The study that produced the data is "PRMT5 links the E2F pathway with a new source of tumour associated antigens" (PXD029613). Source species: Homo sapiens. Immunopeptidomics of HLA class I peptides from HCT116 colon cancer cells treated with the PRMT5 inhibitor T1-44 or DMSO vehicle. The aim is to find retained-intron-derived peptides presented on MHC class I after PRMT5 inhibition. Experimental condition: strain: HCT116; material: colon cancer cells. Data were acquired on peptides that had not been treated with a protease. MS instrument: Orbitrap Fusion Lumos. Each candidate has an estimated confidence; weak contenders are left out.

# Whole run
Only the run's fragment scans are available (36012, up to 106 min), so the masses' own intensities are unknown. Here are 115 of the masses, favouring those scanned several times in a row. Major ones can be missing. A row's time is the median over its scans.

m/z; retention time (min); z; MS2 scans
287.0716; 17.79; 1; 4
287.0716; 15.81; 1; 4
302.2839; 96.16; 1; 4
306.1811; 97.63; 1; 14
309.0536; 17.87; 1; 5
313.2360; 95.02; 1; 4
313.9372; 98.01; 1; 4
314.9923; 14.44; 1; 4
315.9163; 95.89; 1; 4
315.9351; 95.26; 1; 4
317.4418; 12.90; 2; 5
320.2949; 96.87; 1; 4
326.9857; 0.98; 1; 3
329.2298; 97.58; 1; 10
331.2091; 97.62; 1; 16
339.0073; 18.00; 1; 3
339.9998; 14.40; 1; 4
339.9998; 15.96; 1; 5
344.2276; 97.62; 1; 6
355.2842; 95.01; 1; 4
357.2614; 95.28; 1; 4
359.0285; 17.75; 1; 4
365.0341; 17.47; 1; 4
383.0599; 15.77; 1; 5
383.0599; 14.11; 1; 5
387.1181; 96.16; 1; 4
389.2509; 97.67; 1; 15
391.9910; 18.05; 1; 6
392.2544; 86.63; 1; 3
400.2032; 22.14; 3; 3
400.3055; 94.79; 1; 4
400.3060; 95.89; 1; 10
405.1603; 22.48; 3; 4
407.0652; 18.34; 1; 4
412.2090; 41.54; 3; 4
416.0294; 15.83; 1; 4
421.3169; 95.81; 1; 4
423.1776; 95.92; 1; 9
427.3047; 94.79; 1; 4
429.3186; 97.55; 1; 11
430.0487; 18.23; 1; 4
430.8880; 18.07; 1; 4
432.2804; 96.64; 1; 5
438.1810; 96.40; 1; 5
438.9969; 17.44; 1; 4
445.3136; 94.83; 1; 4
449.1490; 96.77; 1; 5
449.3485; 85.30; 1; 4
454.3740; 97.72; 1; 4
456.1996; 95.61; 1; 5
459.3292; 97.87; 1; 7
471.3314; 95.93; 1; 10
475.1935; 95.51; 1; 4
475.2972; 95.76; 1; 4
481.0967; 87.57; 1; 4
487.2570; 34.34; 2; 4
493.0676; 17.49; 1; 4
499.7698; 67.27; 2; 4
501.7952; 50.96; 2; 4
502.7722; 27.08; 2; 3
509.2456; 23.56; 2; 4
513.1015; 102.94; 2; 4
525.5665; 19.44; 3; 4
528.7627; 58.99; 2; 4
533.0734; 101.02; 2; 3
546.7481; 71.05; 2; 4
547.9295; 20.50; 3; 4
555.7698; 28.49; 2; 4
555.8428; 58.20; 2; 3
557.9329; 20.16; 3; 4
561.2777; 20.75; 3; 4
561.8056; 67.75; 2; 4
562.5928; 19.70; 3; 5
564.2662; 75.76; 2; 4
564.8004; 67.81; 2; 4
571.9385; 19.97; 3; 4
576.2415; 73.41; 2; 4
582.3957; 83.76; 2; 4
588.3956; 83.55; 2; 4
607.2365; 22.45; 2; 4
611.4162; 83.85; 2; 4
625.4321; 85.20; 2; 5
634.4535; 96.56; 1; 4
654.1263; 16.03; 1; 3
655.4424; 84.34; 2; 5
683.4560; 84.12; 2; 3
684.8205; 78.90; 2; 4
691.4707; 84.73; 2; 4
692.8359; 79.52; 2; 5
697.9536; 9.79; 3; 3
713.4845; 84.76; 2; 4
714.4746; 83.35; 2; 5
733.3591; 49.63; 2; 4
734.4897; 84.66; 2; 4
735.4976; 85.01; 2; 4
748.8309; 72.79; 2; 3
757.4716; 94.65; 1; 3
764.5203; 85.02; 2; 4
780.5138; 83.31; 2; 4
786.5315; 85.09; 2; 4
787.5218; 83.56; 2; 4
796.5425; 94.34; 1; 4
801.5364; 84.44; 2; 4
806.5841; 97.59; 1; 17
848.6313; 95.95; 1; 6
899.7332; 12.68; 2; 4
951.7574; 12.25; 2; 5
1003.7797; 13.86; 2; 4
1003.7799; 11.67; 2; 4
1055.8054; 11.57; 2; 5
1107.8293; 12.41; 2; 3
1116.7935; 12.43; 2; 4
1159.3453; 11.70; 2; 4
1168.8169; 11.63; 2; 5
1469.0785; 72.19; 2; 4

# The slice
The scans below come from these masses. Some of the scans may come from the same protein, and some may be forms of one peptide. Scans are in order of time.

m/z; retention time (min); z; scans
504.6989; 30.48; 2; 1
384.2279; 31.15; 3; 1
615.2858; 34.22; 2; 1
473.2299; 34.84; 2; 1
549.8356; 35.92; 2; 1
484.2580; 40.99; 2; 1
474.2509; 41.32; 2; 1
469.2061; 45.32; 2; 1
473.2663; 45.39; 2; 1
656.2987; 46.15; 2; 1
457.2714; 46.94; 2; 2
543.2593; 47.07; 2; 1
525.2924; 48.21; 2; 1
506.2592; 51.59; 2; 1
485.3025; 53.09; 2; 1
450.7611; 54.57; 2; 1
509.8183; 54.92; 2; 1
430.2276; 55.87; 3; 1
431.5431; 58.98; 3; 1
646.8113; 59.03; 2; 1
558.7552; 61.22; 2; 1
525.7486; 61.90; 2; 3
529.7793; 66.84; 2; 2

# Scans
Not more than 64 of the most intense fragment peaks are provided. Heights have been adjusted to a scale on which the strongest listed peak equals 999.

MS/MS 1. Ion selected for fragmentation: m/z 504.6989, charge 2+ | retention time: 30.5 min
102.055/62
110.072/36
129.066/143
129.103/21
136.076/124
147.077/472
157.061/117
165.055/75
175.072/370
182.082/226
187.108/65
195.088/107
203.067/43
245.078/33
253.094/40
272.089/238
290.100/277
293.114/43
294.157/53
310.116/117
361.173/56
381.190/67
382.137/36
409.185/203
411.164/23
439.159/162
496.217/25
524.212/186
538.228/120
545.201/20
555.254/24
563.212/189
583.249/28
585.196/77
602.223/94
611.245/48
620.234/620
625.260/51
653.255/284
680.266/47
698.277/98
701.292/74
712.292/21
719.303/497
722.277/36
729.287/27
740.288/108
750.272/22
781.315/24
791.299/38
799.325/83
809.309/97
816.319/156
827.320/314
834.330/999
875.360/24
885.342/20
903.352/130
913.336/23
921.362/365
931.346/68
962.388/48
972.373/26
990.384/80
Suggested sequence: SSDVGHDEY - 0.99
Source protein: Spectrin beta chain, non-erythrocytic 1 (SPTBN1, Q01082)
Interpreted peaks:
834.330 y7
620.234 y5
719.303 y6
147.077 a2
175.072 b2
921.362 y8
827.320 b8
290.100 b3
272.089 b3-H2O
182.082 y1
409.185 int. DVGH
563.212 y4
439.159 int. GHDE
816.319 y7-H2O
903.352 y8-H2O
136.076 imm(Y)
157.061 b2-H2O
310.116 int. GHD
195.088 int. GH
698.277 b7
809.309 b8-H2O
602.223 y5-H2O
799.325 a8
701.292 y6-H2O
102.055 imm(E)
294.157 int. VGH
680.266 b7-H2O
203.067 int. SD
293.114 y2-H2O
253.094 int. HD
110.072 imm(H)
382.137 int. HDE
245.078 int. DE
583.249 b6
555.254 a6
545.201 y4-H2O

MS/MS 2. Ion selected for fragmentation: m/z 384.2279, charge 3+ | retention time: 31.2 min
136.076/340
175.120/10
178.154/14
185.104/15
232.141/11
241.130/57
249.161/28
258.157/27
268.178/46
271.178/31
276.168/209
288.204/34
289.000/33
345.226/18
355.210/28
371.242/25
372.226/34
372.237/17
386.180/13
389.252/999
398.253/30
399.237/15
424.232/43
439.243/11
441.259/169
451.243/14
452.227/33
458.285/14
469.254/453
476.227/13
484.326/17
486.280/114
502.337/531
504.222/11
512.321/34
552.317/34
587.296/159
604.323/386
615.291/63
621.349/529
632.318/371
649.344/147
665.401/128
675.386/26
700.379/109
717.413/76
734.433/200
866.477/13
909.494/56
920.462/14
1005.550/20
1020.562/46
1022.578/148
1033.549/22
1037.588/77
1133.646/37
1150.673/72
Suggested sequence: KRSNYITRL - 0.99
Source protein: E3 ubiquitin-protein ligase HUWE1 (HUWE1, Q7Z6Z7)
Interpreted peaks:
389.252 y3
502.337 y4
621.349 a5
469.254 b4-NH3
632.318 b5-NH3
136.076 imm(Y)
1022.578 y8
649.344 b5
665.401 y5
486.280 b4
1150.673 prec
268.178 b2-NH3
288.204 y2
372.226 y3-NH3
271.178 y2-NH3
355.210 b3-NH3
258.157 int. TR
371.242 y3-H2O
1005.550 y8-NH3
484.326 y4-H2O
372.237 b3
458.285 a4
866.477 y7

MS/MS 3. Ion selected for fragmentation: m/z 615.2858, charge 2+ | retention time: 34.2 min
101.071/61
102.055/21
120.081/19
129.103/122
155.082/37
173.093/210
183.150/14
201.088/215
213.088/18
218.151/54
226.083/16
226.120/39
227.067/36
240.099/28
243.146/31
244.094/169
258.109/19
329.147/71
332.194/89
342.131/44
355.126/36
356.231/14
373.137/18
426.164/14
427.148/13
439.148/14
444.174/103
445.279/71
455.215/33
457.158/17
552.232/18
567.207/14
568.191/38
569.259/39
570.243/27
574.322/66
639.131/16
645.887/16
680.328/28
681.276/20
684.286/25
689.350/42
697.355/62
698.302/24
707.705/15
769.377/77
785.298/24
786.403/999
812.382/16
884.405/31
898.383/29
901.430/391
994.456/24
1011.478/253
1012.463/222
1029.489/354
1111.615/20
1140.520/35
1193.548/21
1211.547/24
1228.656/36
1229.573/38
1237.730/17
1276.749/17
Suggested sequence: AEQDPDELNKA - 0.99
Source protein: Zona pellucida sperm-binding protein 3 (ZP3, P21754) (or a close relative)
Interpreted peaks:
786.403 y7
901.430 y8
1029.489 y9
1011.478 y9-H2O
1012.463 y9-NH3
201.088 b2
173.093 a2
244.094 int. QD
444.174 b4
332.194 y3
769.377 y7-NH3
329.147 b3
445.279 y4
574.322 y5
697.355 int. PDELNK
101.071 imm(Q)
218.151 y2
342.131 int. PDE
689.350 y6
569.259 int. PDELN
1229.573 prec
355.126 int. EQD-H2O
1140.520 b10
455.215 int. PDEL
243.146 int. NK
884.405 y8-NH3
898.383 b8
240.099 int. EQ-H2O
785.298 b7
102.055 imm(E)
258.109 int. EQ
373.137 int. EQD
213.088 int. DP
457.158 int. DPDE
426.164 b4-H2O
356.231 int. LNK
427.148 b4-NH3

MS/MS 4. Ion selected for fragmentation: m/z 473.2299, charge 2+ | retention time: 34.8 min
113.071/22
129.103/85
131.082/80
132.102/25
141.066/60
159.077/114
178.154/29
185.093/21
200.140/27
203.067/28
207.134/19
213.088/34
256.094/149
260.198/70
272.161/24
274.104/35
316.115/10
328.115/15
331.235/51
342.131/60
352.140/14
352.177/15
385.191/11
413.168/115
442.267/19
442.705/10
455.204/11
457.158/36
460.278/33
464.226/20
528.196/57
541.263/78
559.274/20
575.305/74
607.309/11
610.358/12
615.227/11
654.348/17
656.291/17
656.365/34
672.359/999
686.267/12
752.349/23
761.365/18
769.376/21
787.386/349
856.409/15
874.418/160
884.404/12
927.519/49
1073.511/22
Suggested sequence: ASDPDEAKL - 0.99
Source protein: Protein flightless-1 homolog (FLII, Q13045)
Interpreted peaks:
672.359 y6
787.386 y7
874.418 y8
256.094 b3-H2O
413.168 int. PDEA
159.077 b2
131.082 a2
541.263 int. PDEAK
575.305 y5
260.198 y2
342.131 int. PDE
141.066 b2-H2O
331.235 y3
457.158 int. DPDE
274.104 b3
213.088 int. DP
460.278 y4
203.067 int. SD
200.140 int. AK
132.102 y1
769.376 y7-H2O
185.093 int. DP-CO
464.226 prec-H2O^2
442.267 y4-H2O
654.348 y6-H2O
328.115 int. DPD
856.409 y8-H2O
686.267 b7
385.191 y7-H2O^2
615.227 b6
316.115 int. DEA

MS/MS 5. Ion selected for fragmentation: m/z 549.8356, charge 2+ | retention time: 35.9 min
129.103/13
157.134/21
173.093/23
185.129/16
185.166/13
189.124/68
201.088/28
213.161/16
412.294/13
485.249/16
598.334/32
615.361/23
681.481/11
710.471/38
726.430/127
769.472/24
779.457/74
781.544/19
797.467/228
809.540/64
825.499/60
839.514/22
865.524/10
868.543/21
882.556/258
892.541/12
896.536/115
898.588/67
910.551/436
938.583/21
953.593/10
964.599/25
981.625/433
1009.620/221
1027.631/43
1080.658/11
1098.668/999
Suggested sequence: AEQRLKAIVA - 0.99
Source protein: Conserved oligomeric Golgi complex subunit 4 (COG4, Q9H9E3)
Interpreted peaks:
1098.668 prec
910.551 b8
981.625 a9
882.556 a8
797.467 b7
1009.620 b9
726.430 b6
779.457 b7-H2O
189.124 y2
898.588 y8
1027.631 y9
598.334 b5
201.088 b2
769.472 a7
173.093 a2
485.249 b4
412.294 int. KAIV
892.541 b8-H2O

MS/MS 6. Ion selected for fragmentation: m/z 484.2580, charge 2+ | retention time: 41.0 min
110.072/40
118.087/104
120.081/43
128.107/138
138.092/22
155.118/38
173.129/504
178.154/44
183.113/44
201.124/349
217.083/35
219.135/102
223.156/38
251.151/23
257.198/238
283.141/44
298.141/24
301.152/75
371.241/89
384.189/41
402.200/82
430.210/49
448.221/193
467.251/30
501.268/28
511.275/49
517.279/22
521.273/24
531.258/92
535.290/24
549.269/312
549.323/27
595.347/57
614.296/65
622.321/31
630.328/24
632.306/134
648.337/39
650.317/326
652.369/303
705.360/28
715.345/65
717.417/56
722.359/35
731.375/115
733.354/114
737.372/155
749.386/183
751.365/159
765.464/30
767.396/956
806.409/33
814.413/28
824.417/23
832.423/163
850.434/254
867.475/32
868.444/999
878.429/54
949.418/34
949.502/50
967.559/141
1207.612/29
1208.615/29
Suggested sequence: VTDGKFTTV - 0.99
Source protein: Protocadherin Fat 1 (FAT1, Q14517)
Interpreted peaks:
868.444 y8
767.396 y7
173.129 a2
201.124 b2
652.369 y6
850.434 b8
448.221 int. DGKF
749.386 b7
832.423 b8-H2O
731.375 b7-H2O
118.087 y1
219.135 y2
402.200 int. TDGK
301.152 int. DGK
595.347 y5
183.113 b2-H2O
120.081 imm(F)
648.337 b6
217.083 int. TD
467.251 y4
501.268 b5
298.141 b3-H2O
630.328 b6-H2O

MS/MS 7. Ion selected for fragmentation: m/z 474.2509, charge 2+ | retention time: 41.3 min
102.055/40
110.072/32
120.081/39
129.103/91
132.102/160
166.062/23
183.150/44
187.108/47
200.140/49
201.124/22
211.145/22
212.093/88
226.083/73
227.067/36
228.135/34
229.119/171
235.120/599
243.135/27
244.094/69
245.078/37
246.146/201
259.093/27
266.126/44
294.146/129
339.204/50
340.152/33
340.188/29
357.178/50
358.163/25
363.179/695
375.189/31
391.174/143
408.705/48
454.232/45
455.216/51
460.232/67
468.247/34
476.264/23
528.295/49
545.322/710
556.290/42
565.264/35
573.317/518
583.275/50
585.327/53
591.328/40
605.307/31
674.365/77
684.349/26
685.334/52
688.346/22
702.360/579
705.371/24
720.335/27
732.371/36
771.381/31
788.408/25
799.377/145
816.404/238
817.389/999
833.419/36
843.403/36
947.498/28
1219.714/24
Suggested sequence: PHQPIENL - 0.99
Source protein: ATP synthase peripheral stalk subunit d, mitochondrial (ATP5PD, O75947)
Interpreted peaks:
545.322 a5
363.179 b3
235.120 b2
702.360 b6
573.317 b5
816.404 b7
246.146 y2
229.119 y2-NH3
132.102 y1
799.377 b7-NH3
674.365 a6
226.083 int. EN-H2O
244.094 int. EN
460.232 b4
585.327 y5
685.334 b6-NH3
339.204 int. QPI
357.178 y3-H2O
408.705 b7^2
454.232 int. PIEN
183.150 int. PI-CO
266.126 int. HQ
556.290 b5-NH3
102.055 imm(E)
833.419 y7-NH3
468.247 int. QPIE
228.135 y2-H2O
110.072 imm(H)
375.189 y3
340.188 int. PIE
947.498 prec
243.135 int. IE
684.349 b6-H2O
358.163 y3-NH3
788.408 a7
476.264 int. HQPI
211.145 int. PI

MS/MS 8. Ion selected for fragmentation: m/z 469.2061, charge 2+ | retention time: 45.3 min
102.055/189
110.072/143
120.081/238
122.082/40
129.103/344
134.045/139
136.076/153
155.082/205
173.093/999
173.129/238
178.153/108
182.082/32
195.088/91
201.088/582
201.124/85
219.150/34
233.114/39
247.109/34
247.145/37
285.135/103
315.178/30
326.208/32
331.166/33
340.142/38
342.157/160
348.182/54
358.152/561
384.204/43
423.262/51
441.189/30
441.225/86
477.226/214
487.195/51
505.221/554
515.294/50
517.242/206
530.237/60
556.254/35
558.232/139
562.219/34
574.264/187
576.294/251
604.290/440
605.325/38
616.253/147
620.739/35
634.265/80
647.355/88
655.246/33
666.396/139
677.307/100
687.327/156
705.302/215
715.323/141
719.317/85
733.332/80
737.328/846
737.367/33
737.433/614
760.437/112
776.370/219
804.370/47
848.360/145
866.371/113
Suggested sequence: AEYGHFVD - 0.99
Source protein: Transcription initiation factor TFIID subunit 2 (TAF2, Q6P1X5)
Interpreted peaks:
173.093 a2
737.328 y6
201.088 b2
358.152 int. YGH
505.221 int. YGHF
120.081 imm(F)
776.370 a7
705.302 b6
517.242 y4
102.055 imm(E)
574.264 y5
342.157 int. GHF
136.076 imm(Y)
848.360 y7-H2O
110.072 imm(H)
134.045 y1
558.232 b5
866.371 y7
285.135 int. HF
677.307 a6
195.088 int. GH
441.225 int. GHFV
719.317 y6-H2O
530.237 a5
487.195 int. EYGH
804.370 b7
384.204 int. HFV
233.114 y2
247.145 int. FV
556.254 y5-H2O
219.150 int. FV-CO

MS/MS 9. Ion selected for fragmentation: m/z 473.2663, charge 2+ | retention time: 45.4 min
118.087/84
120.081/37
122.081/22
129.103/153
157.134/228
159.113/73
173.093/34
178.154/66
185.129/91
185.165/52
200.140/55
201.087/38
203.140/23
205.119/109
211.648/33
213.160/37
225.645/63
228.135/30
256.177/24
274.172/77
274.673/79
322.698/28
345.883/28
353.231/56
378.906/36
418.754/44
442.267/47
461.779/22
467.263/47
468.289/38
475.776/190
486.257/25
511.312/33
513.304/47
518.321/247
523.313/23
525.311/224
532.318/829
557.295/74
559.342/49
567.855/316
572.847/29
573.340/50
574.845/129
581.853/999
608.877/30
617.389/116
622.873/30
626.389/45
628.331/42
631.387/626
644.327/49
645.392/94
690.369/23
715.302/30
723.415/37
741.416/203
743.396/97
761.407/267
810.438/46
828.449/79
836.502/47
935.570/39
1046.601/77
Suggested sequence: ALAKEIDSV - 0.99
Source protein: Ras-related C3 botulinum toxin substrate 2 (RAC2, P15153)
Interpreted peaks:
761.407 y7
157.134 a2
741.416 b7
205.119 y2
743.396 y7-H2O
185.129 b2
118.087 y1
828.449 b8
513.304 b5
810.438 b8-H2O
626.389 b6
690.369 y6

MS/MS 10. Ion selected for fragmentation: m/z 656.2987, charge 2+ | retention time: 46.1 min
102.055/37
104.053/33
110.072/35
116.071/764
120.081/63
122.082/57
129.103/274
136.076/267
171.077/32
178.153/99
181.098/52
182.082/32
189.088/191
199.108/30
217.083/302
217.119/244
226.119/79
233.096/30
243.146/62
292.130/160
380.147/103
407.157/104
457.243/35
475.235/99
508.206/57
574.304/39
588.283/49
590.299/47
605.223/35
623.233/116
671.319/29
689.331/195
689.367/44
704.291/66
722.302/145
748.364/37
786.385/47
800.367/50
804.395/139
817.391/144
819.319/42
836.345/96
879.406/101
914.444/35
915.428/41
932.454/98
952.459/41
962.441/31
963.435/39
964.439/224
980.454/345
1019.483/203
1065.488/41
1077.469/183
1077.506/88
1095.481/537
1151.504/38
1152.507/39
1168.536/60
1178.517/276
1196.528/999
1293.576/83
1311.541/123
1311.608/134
Suggested sequence: SEYQDVNKMTP - 0.99
Source protein: Rho GTPase-activating protein 44 (ARHGAP44, Q17R89)
Interpreted peaks:
1196.528 b10
116.071 y1
1095.481 b9
217.083 b2
1178.517 b10-H2O
136.076 imm(Y)
217.119 y2
964.439 b8
189.088 a2
1077.469 b9-H2O
292.130 int. YQ
722.302 b6
804.395 y7
623.233 b5
407.157 int. YQD
380.147 b3
475.235 int. NKMT
932.454 y8
836.345 b7
1077.506 y9-H2O
704.291 b6-H2O
243.146 int. NK
1168.536 a10
508.206 b4
786.385 y7-H2O
590.299 y5
689.367 y6
819.319 b7-NH3
915.428 y8-NH3
102.055 imm(E)
914.444 y8-H2O
605.223 b5-H2O
457.243 int. DVNK
104.053 imm(M)
199.108 y2-H2O
233.096 int. MT

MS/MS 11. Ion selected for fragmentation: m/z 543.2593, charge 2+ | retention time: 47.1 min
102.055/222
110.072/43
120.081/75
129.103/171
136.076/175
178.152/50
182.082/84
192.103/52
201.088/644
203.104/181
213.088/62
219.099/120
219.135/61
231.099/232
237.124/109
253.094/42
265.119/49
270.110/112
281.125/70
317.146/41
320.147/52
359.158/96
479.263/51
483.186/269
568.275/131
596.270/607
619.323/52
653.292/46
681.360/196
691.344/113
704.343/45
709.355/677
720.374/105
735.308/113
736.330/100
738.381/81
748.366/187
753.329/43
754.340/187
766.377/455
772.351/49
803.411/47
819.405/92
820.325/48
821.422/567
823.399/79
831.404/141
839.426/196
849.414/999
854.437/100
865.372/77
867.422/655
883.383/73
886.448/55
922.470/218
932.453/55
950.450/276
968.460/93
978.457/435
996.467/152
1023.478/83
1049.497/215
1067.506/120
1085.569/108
Suggested sequence: TEHDLLGTEA - 0.99
Source protein: GPI-anchor transamidase component GPAA1 (GPAA1, O43292)
Interpreted peaks:
849.414 b8-H2O
709.355 b6
867.422 b8
201.088 y2-H2O
596.270 b5
766.377 b7
978.457 b9-H2O
483.186 b4
231.099 b2
102.055 imm(E)
681.360 a6
839.426 a8
748.366 b7-H2O
203.104 a2
996.467 b9
568.275 a5
219.099 y2
691.344 b6-H2O
359.158 y4-H2O
738.381 a7
213.088 b2-H2O
320.147 y3
479.263 int. HDLL
110.072 imm(H)
253.094 int. HD
Probable second peptide in the scan: YTTDRVMTV (2+, m/z 543.27): y2 219.135, b2 265.119, y6 720.374, y7 821.422, y8 922.470, b8 968.460

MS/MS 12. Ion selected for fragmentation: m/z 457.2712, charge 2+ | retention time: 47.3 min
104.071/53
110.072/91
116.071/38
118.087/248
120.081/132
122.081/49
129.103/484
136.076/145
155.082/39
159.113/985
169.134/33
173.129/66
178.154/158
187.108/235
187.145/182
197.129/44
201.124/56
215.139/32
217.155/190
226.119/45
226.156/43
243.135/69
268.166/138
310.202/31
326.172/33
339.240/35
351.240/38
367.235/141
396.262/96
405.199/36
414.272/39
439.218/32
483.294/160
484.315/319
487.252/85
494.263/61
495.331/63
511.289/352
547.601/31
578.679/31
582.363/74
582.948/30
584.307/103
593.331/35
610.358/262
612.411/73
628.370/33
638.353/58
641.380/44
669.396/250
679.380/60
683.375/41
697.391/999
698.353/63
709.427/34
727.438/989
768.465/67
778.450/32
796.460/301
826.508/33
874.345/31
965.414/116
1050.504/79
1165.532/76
Suggested sequence: SVDKPGIVV - 0.99
Source protein: E3 ubiquitin-protein ligase MYCBP2 (MYCBP2, O75592)
Interpreted peaks:
697.391 b7
727.438 y7
159.113 a2
484.315 y5
796.460 b8
669.396 a7
118.087 y1
187.108 b2
217.155 y2
367.235 int. PGIV
268.166 int. PGI
584.307 b6
396.262 int. KPGI
612.411 y6
768.465 a8
679.380 b7-H2O
226.156 int. KP
155.082 int. PG
709.427 y7-H2O
826.508 y8
778.450 b8-H2O

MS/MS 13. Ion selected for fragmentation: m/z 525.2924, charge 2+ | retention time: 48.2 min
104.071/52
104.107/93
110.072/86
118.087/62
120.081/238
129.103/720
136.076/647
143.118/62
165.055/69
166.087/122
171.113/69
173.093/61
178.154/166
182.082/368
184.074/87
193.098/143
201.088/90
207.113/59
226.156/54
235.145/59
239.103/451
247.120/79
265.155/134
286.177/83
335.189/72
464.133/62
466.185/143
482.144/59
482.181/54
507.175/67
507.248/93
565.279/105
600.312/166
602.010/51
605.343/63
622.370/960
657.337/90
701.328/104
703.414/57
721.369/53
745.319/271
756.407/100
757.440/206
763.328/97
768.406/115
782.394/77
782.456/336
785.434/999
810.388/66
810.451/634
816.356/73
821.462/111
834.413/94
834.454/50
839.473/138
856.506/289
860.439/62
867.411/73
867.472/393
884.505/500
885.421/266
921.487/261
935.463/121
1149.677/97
Suggested sequence: KSLGVHYVF - 0.99
Source protein: Nuclear prelamin A recognition factor (NARF, Q9UHQ1)
Interpreted peaks:
785.434 b7
622.370 b6
136.076 imm(Y)
884.505 b8
867.472 b8-NH3
856.506 a8
921.487 y8
120.081 imm(F)
757.440 a7
265.155 y2
166.087 y1
768.406 b7-NH3
565.279 y4
110.072 imm(H)
171.113 int. LG
605.343 b6-NH3
143.118 int. LG-CO
721.369 y6
834.454 y7

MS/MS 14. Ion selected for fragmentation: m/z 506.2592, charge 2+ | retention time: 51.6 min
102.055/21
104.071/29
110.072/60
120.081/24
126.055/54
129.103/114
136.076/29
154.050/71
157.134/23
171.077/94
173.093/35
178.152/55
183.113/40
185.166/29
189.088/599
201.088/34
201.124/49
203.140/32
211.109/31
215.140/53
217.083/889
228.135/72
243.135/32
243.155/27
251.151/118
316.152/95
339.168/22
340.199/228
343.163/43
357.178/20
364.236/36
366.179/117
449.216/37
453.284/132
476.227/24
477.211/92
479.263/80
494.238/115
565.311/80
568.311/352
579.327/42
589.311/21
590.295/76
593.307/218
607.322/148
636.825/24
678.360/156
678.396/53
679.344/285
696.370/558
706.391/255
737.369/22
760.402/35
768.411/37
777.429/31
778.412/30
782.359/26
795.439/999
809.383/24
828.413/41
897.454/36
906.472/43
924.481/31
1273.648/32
Suggested sequence: SEVQDLHLA - 0.99
Source protein: Membrane-bound acylglycerophosphatidylinositol O-acyltransferase MBOAT7 (MBOAT7, Q96N66)
Interpreted peaks:
795.439 y7
217.083 b2
189.088 a2
696.370 y6
568.311 y5
679.344 y6-NH3
340.199 y3
678.360 y6-H2O
453.284 y4
251.151 int. LH
366.179 int. DLH
494.238 int. QDLH
316.152 b3
479.263 int. DLHL
228.135 int. VQ
110.072 imm(H)
906.472 y8-H2O
343.163 int. VQD
364.236 int. LHL
203.140 y2
924.481 y8
777.429 y7-H2O
778.412 y7-NH3
809.383 b7
339.168 int. EVQ-H2O
102.055 imm(E)
357.178 int. EVQ

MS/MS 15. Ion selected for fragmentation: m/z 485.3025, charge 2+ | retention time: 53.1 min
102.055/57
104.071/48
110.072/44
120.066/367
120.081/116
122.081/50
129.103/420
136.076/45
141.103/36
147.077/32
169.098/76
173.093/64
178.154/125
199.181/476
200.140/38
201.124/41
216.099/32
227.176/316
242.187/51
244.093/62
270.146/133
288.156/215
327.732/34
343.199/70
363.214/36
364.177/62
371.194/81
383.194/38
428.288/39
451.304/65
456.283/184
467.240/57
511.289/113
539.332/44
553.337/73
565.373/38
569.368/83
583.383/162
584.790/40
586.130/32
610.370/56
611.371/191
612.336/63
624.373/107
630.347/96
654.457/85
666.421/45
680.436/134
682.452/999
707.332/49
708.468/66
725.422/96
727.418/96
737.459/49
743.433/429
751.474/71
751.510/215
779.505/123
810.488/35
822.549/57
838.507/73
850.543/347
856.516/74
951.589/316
Suggested sequence: LLIKDVPAT - 0.99
Source protein: E3 ubiquitin-protein ligase HUWE1 (HUWE1, Q7Z6Z7)
Interpreted peaks:
682.452 b6
199.181 a2
743.433 y7
120.066 y1
850.543 b8
227.176 b2
288.156 y3
751.510 a7
456.283 int. IKDV
583.383 b5
270.146 y3-H2O
779.505 b7
630.347 y6
725.422 y7-H2O
654.457 a6
169.098 int. PA
856.516 y8
838.507 y8-H2O
343.199 int. KDV
173.093 y2-H2O
612.336 y6-H2O
822.549 a8
102.055 y1-H2O
242.187 int. IK
565.373 b5-H2O
383.194 int. DVPA
141.103 int. PA-CO
363.214 y7-H2O^2

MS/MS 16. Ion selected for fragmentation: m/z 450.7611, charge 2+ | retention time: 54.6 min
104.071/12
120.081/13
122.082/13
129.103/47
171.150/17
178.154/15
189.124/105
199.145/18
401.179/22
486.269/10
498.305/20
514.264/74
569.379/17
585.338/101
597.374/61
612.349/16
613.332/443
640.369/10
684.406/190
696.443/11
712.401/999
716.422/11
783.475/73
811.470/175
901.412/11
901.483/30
Suggested sequence: DERIVVVA - 0.90; alternatively KQQEVVVA - 0.10
The fragments do not clearly separate these candidates.
Source protein: Disco-interacting protein 2 homolog B (DIP2B, Q9P265)
Interpreted peaks (top candidate):
712.401 b6
613.332 b5
684.406 a6
811.470 b7
189.124 y2
585.338 a5
514.264 b4
783.475 a7
401.179 b3
498.305 int. ERIV
199.145 int. VV
171.150 int. VV-CO
486.269 a4

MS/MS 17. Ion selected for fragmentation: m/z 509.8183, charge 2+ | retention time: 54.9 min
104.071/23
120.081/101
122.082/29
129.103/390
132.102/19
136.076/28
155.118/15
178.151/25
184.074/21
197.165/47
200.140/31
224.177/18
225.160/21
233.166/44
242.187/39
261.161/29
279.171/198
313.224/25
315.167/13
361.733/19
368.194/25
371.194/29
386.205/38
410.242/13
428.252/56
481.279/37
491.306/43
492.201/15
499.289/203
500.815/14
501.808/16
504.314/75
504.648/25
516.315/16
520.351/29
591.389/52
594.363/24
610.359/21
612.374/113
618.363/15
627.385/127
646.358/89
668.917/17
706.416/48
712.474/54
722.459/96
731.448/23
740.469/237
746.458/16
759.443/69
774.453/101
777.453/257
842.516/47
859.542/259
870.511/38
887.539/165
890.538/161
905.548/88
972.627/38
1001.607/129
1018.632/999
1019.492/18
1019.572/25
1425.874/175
Suggested sequence: KLADAKIFL - 0.99
Source protein: Nuclear prelamin A recognition factor (NARF, Q9UHQ1)
Interpreted peaks:
1018.632 prec
859.542 a8
777.453 y7
740.469 b7
499.289 b5
279.171 y2
887.539 b8
890.538 y8
627.385 b6
120.081 imm(F)
722.459 b7-H2O
759.443 y7-H2O
428.252 b4
712.474 a7
591.389 y5
706.416 y6
242.187 b2
386.205 int. ADAK
870.511 b8-NH3
481.279 b5-H2O
261.161 y2-H2O
520.351 y4
371.194 int. LADA
313.224 b3
225.160 b2-NH3
610.359 b6-NH3
132.102 y1
361.733 b7-H2O^2
224.177 b2-H2O
500.815 prec-H2O^2
315.167 int. DAK
410.242 b4-H2O

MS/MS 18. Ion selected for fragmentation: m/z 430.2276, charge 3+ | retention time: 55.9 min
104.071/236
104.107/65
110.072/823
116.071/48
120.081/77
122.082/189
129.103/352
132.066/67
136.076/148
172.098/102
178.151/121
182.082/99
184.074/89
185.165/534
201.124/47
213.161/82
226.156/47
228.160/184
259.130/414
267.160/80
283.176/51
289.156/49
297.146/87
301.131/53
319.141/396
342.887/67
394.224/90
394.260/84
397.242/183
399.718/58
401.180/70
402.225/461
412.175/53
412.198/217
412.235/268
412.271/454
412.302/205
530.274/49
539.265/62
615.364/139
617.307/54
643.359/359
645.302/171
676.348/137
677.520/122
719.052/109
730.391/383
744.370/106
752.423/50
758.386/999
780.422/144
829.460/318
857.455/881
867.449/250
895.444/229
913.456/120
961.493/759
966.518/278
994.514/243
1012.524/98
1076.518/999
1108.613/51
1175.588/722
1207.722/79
Suggested sequence: LVDERPFLHY - 0.99
Source protein: UL16-binding protein 1 (ULBP1, Q9BZM6)
Interpreted peaks:
1076.518 y8
857.455 b7
110.072 imm(H)
961.493 y7
1175.588 y9
185.165 a2
319.141 y2
829.460 a7
136.076 imm(Y)
676.348 y5
182.082 y1
213.161 b2
120.081 imm(F)
401.180 int. DER
301.131 y2-H2O
530.274 int. ERPF

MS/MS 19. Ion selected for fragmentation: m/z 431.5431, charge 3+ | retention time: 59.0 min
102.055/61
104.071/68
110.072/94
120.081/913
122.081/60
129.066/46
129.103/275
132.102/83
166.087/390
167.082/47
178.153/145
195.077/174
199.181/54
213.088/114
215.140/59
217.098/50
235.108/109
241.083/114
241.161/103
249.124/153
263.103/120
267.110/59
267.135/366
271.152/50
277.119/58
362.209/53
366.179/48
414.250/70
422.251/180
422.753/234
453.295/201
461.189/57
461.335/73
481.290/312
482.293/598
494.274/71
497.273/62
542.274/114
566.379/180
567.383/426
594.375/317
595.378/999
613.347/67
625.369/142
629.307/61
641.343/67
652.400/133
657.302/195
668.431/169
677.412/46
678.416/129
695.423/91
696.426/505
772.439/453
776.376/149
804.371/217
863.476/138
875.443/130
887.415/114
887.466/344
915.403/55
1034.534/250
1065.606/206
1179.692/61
Suggested sequence: EEFDFKEHVI - 0.99
Source protein: Terminal uridylyltransferase 7 (TUT7, Q5VYS8)
Interpreted peaks:
120.081 imm(F)
772.439 y6
887.466 y7
1034.534 y8
625.369 y5
241.083 b2-H2O
542.274 int. FKEH
110.072 imm(H)
132.102 y1
494.274 int. KEHV
497.273 y4
102.055 a1
366.179 int. EHV

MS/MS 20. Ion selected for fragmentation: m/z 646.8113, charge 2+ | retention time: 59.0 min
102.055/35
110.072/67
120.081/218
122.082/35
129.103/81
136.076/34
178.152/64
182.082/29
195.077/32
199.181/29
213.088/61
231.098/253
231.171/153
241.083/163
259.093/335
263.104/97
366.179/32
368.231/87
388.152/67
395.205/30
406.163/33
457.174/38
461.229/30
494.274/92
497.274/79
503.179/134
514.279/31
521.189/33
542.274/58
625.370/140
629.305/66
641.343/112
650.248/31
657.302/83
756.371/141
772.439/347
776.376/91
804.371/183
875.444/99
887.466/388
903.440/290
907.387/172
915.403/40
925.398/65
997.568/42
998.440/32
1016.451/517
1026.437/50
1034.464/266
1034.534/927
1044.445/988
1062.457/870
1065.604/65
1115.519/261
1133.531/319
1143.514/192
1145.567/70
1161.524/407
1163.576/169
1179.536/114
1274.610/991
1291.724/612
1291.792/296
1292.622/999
The same neutral mass as scan 19, in a different charge state and at about the same time. The peaks in common include scan 19's y4, y5, y6, y7 and y8.
Suggested sequence: EEFDFKEHVI - 0.99
Source protein: Terminal uridylyltransferase 7 (TUT7, Q5VYS8)
Interpreted peaks:
1292.622 prec
1044.445 b8-H2O
1034.534 y8
1062.457 b8
1161.524 b9
887.466 y7
772.439 y6
259.093 b2
1133.531 a9
1034.464 a8
231.098 a2
120.081 imm(F)
1143.514 b9-H2O
907.387 b7-H2O
1163.576 y9
241.083 b2-H2O
231.171 y2
625.370 y5
503.179 b4-H2O
263.104 int. FD
494.274 int. KEHV
368.231 y3
497.274 y4
1145.567 y9-H2O
110.072 imm(H)
388.152 b3-H2O
925.398 b7
542.274 int. FKEH
102.055 a1
406.163 b3
521.189 b4
366.179 int. EHV
650.248 b5-H2O
395.205 int. KEH

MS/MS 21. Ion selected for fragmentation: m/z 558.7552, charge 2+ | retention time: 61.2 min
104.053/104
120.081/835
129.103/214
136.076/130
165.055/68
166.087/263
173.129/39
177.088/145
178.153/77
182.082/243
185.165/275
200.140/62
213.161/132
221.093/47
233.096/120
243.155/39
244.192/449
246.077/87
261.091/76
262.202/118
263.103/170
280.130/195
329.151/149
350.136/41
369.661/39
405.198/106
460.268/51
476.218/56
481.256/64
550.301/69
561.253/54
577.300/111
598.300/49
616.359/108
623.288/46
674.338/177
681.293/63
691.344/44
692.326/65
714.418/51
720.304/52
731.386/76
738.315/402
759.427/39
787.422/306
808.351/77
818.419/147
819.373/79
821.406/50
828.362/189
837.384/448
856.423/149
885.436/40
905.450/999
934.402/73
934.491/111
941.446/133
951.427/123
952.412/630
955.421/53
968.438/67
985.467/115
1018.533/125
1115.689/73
Suggested sequence: MEKSFDVNF - 0.99
Source protein: Epidermal retinol dehydrogenase 2 (SDR16C5, Q8N3Y7)
Interpreted peaks:
120.081 imm(F)
837.384 b7
738.315 b6
166.087 y1
280.130 y2
263.103 y2-NH3
856.423 y7
951.427 b8
233.096 a2
985.467 y8
104.053 imm(M)
819.373 b7-H2O
261.091 b2
934.402 b8-NH3
968.438 y8-NH3
476.218 b4
720.304 b6-H2O
623.288 b5
350.136 int. SFD
369.661 b6^2
Probable second peptide in the scan: VLSSDGVWRV (2+, m/z 559.30): b2 213.161, y3 460.268, y5 616.359, y6 731.386, y7 818.419, y8 905.450, y9 1018.533

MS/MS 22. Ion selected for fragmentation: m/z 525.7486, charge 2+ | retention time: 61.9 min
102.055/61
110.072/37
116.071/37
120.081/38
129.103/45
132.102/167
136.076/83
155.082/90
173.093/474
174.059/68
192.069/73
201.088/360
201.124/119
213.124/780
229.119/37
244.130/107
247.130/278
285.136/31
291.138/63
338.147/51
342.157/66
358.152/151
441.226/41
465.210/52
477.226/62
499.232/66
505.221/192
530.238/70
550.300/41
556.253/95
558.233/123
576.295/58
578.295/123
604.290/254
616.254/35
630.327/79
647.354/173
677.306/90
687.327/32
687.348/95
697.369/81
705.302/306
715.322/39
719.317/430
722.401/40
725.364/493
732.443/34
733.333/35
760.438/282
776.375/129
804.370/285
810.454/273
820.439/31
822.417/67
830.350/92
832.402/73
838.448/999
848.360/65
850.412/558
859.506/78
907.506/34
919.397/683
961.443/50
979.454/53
Relative to scan 8, this peptide measures about 113.09 Da heavier. Recurring here: scan 8's b2, b5, b6 and b7. Moved by the same mass: scan 8's y1 to 247.130 (y2 here), y4 to 630.327 (y5 here), y5 to 687.348 (y6 here), y6 to 850.412 (y7 here), y7 to 979.454 (y8 here).
Suggested sequence: AEYGHFVDI - 0.99
Source protein: Transcription initiation factor TFIID subunit 2 (TAF2, Q6P1X5)
Interpreted peaks:
919.397 b8
850.412 y7
173.093 a2
201.088 b2
705.302 b6
804.370 b7
247.130 y2
505.221 int. YGHF
132.102 y1
358.152 int. YGH
776.375 a7
558.233 b5
687.348 y6
677.306 a6
136.076 imm(Y)
630.327 y5
832.402 y7-H2O
530.238 a5
499.232 int. HFVD
342.157 int. GHF
102.055 imm(E)
979.454 y8
961.443 y8-H2O
441.226 int. GHFV
120.081 imm(F)
229.119 y2-H2O
110.072 imm(H)

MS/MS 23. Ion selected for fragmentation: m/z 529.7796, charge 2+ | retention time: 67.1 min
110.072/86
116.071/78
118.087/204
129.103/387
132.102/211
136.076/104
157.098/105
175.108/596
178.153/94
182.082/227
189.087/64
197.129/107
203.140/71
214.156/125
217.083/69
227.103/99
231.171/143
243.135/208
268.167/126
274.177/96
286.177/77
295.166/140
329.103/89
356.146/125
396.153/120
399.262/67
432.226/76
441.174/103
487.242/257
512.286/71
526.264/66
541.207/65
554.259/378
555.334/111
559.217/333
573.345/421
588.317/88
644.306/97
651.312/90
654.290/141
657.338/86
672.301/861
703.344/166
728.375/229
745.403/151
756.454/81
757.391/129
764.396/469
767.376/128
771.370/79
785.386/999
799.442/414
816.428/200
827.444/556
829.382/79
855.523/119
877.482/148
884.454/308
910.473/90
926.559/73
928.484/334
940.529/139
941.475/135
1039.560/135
Suggested sequence: EEHYLIVGV - 0.99
Source protein: Disco-interacting protein 2 homolog B (DIP2B, Q9P265) (or a close relative)
Interpreted peaks:
785.386 b6
672.301 b5
175.108 y2
559.217 b4
884.454 b7
118.087 y1
654.290 b5-H2O
941.475 b8
757.391 a6
767.376 b6-H2O
396.153 b3
157.098 y2-H2O
136.076 imm(Y)
644.306 a5
274.177 y3
110.072 imm(H)
541.207 b4-H2O

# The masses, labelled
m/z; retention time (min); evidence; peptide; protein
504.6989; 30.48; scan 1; SSDVGHDEY; SPTBN1
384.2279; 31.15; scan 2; KRSNYITRL; HUWE1
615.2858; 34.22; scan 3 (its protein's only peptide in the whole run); AEQDPDELNKA; ZP3 (or a close relative) (rests on one peptide)
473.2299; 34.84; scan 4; ASDPDEAKL; FLII
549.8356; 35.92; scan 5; AEQRLKAIVA; COG4
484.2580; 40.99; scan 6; VTDGKFTTV; FAT1
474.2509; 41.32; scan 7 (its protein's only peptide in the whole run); PHQPIENL; ATP5PD (rests on one peptide)
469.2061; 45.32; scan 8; AEYGHFVD; TAF2
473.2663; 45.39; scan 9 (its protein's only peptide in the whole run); ALAKEIDSV; RAC2 (rests on one peptide)
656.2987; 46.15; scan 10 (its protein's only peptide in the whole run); SEYQDVNKMTP; ARHGAP44 (rests on one peptide)
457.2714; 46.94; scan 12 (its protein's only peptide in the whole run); SVDKPGIVV; MYCBP2 (rests on one peptide)
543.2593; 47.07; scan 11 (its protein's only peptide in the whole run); TEHDLLGTEA; GPAA1 (rests on one peptide)
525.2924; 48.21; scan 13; KSLGVHYVF; NARF
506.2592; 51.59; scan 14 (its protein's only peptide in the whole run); SEVQDLHLA; MBOAT7 (rests on one peptide)
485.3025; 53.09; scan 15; LLIKDVPAT; HUWE1
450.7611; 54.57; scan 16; DERIVVVA; DIP2B
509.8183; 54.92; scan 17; KLADAKIFL; NARF
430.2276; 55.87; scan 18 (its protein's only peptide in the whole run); LVDERPFLHY; ULBP1 (rests on one peptide)
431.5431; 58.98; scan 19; EEFDFKEHVI; TUT7
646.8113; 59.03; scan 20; EEFDFKEHVI; TUT7
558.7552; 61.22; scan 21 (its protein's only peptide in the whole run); MEKSFDVNF; SDR16C5 (rests on one peptide)
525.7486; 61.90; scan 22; AEYGHFVDI; TAF2
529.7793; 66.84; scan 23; EEHYLIVGV; DIP2B (or a close relative)

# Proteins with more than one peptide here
- Scans 2 and 15: 2 peptides of E3 ubiquitin-protein ligase HUWE1 (HUWE1, Q7Z6Z7). These scans cover residues 143-151 and 589-597 of its 4374 residues.
- Scans 8 and 22: 2 peptides of Transcription initiation factor TFIID subunit 2 (TAF2, Q6P1X5). These scans cover residues 878-886 of its 1199 residues.
- Scans 13 and 17: 2 peptides of Nuclear prelamin A recognition factor (NARF, Q9UHQ1). These scans cover residues 42-50 and 126-134 of its 456 residues.
- Scans 16 and 23: 2 peptides of Disco-interacting protein 2 homolog B (DIP2B, Q9P265). These scans cover residues 856-863 and 1528-1536 of its 1576 residues. 1 of the peptides could also come from a close relative.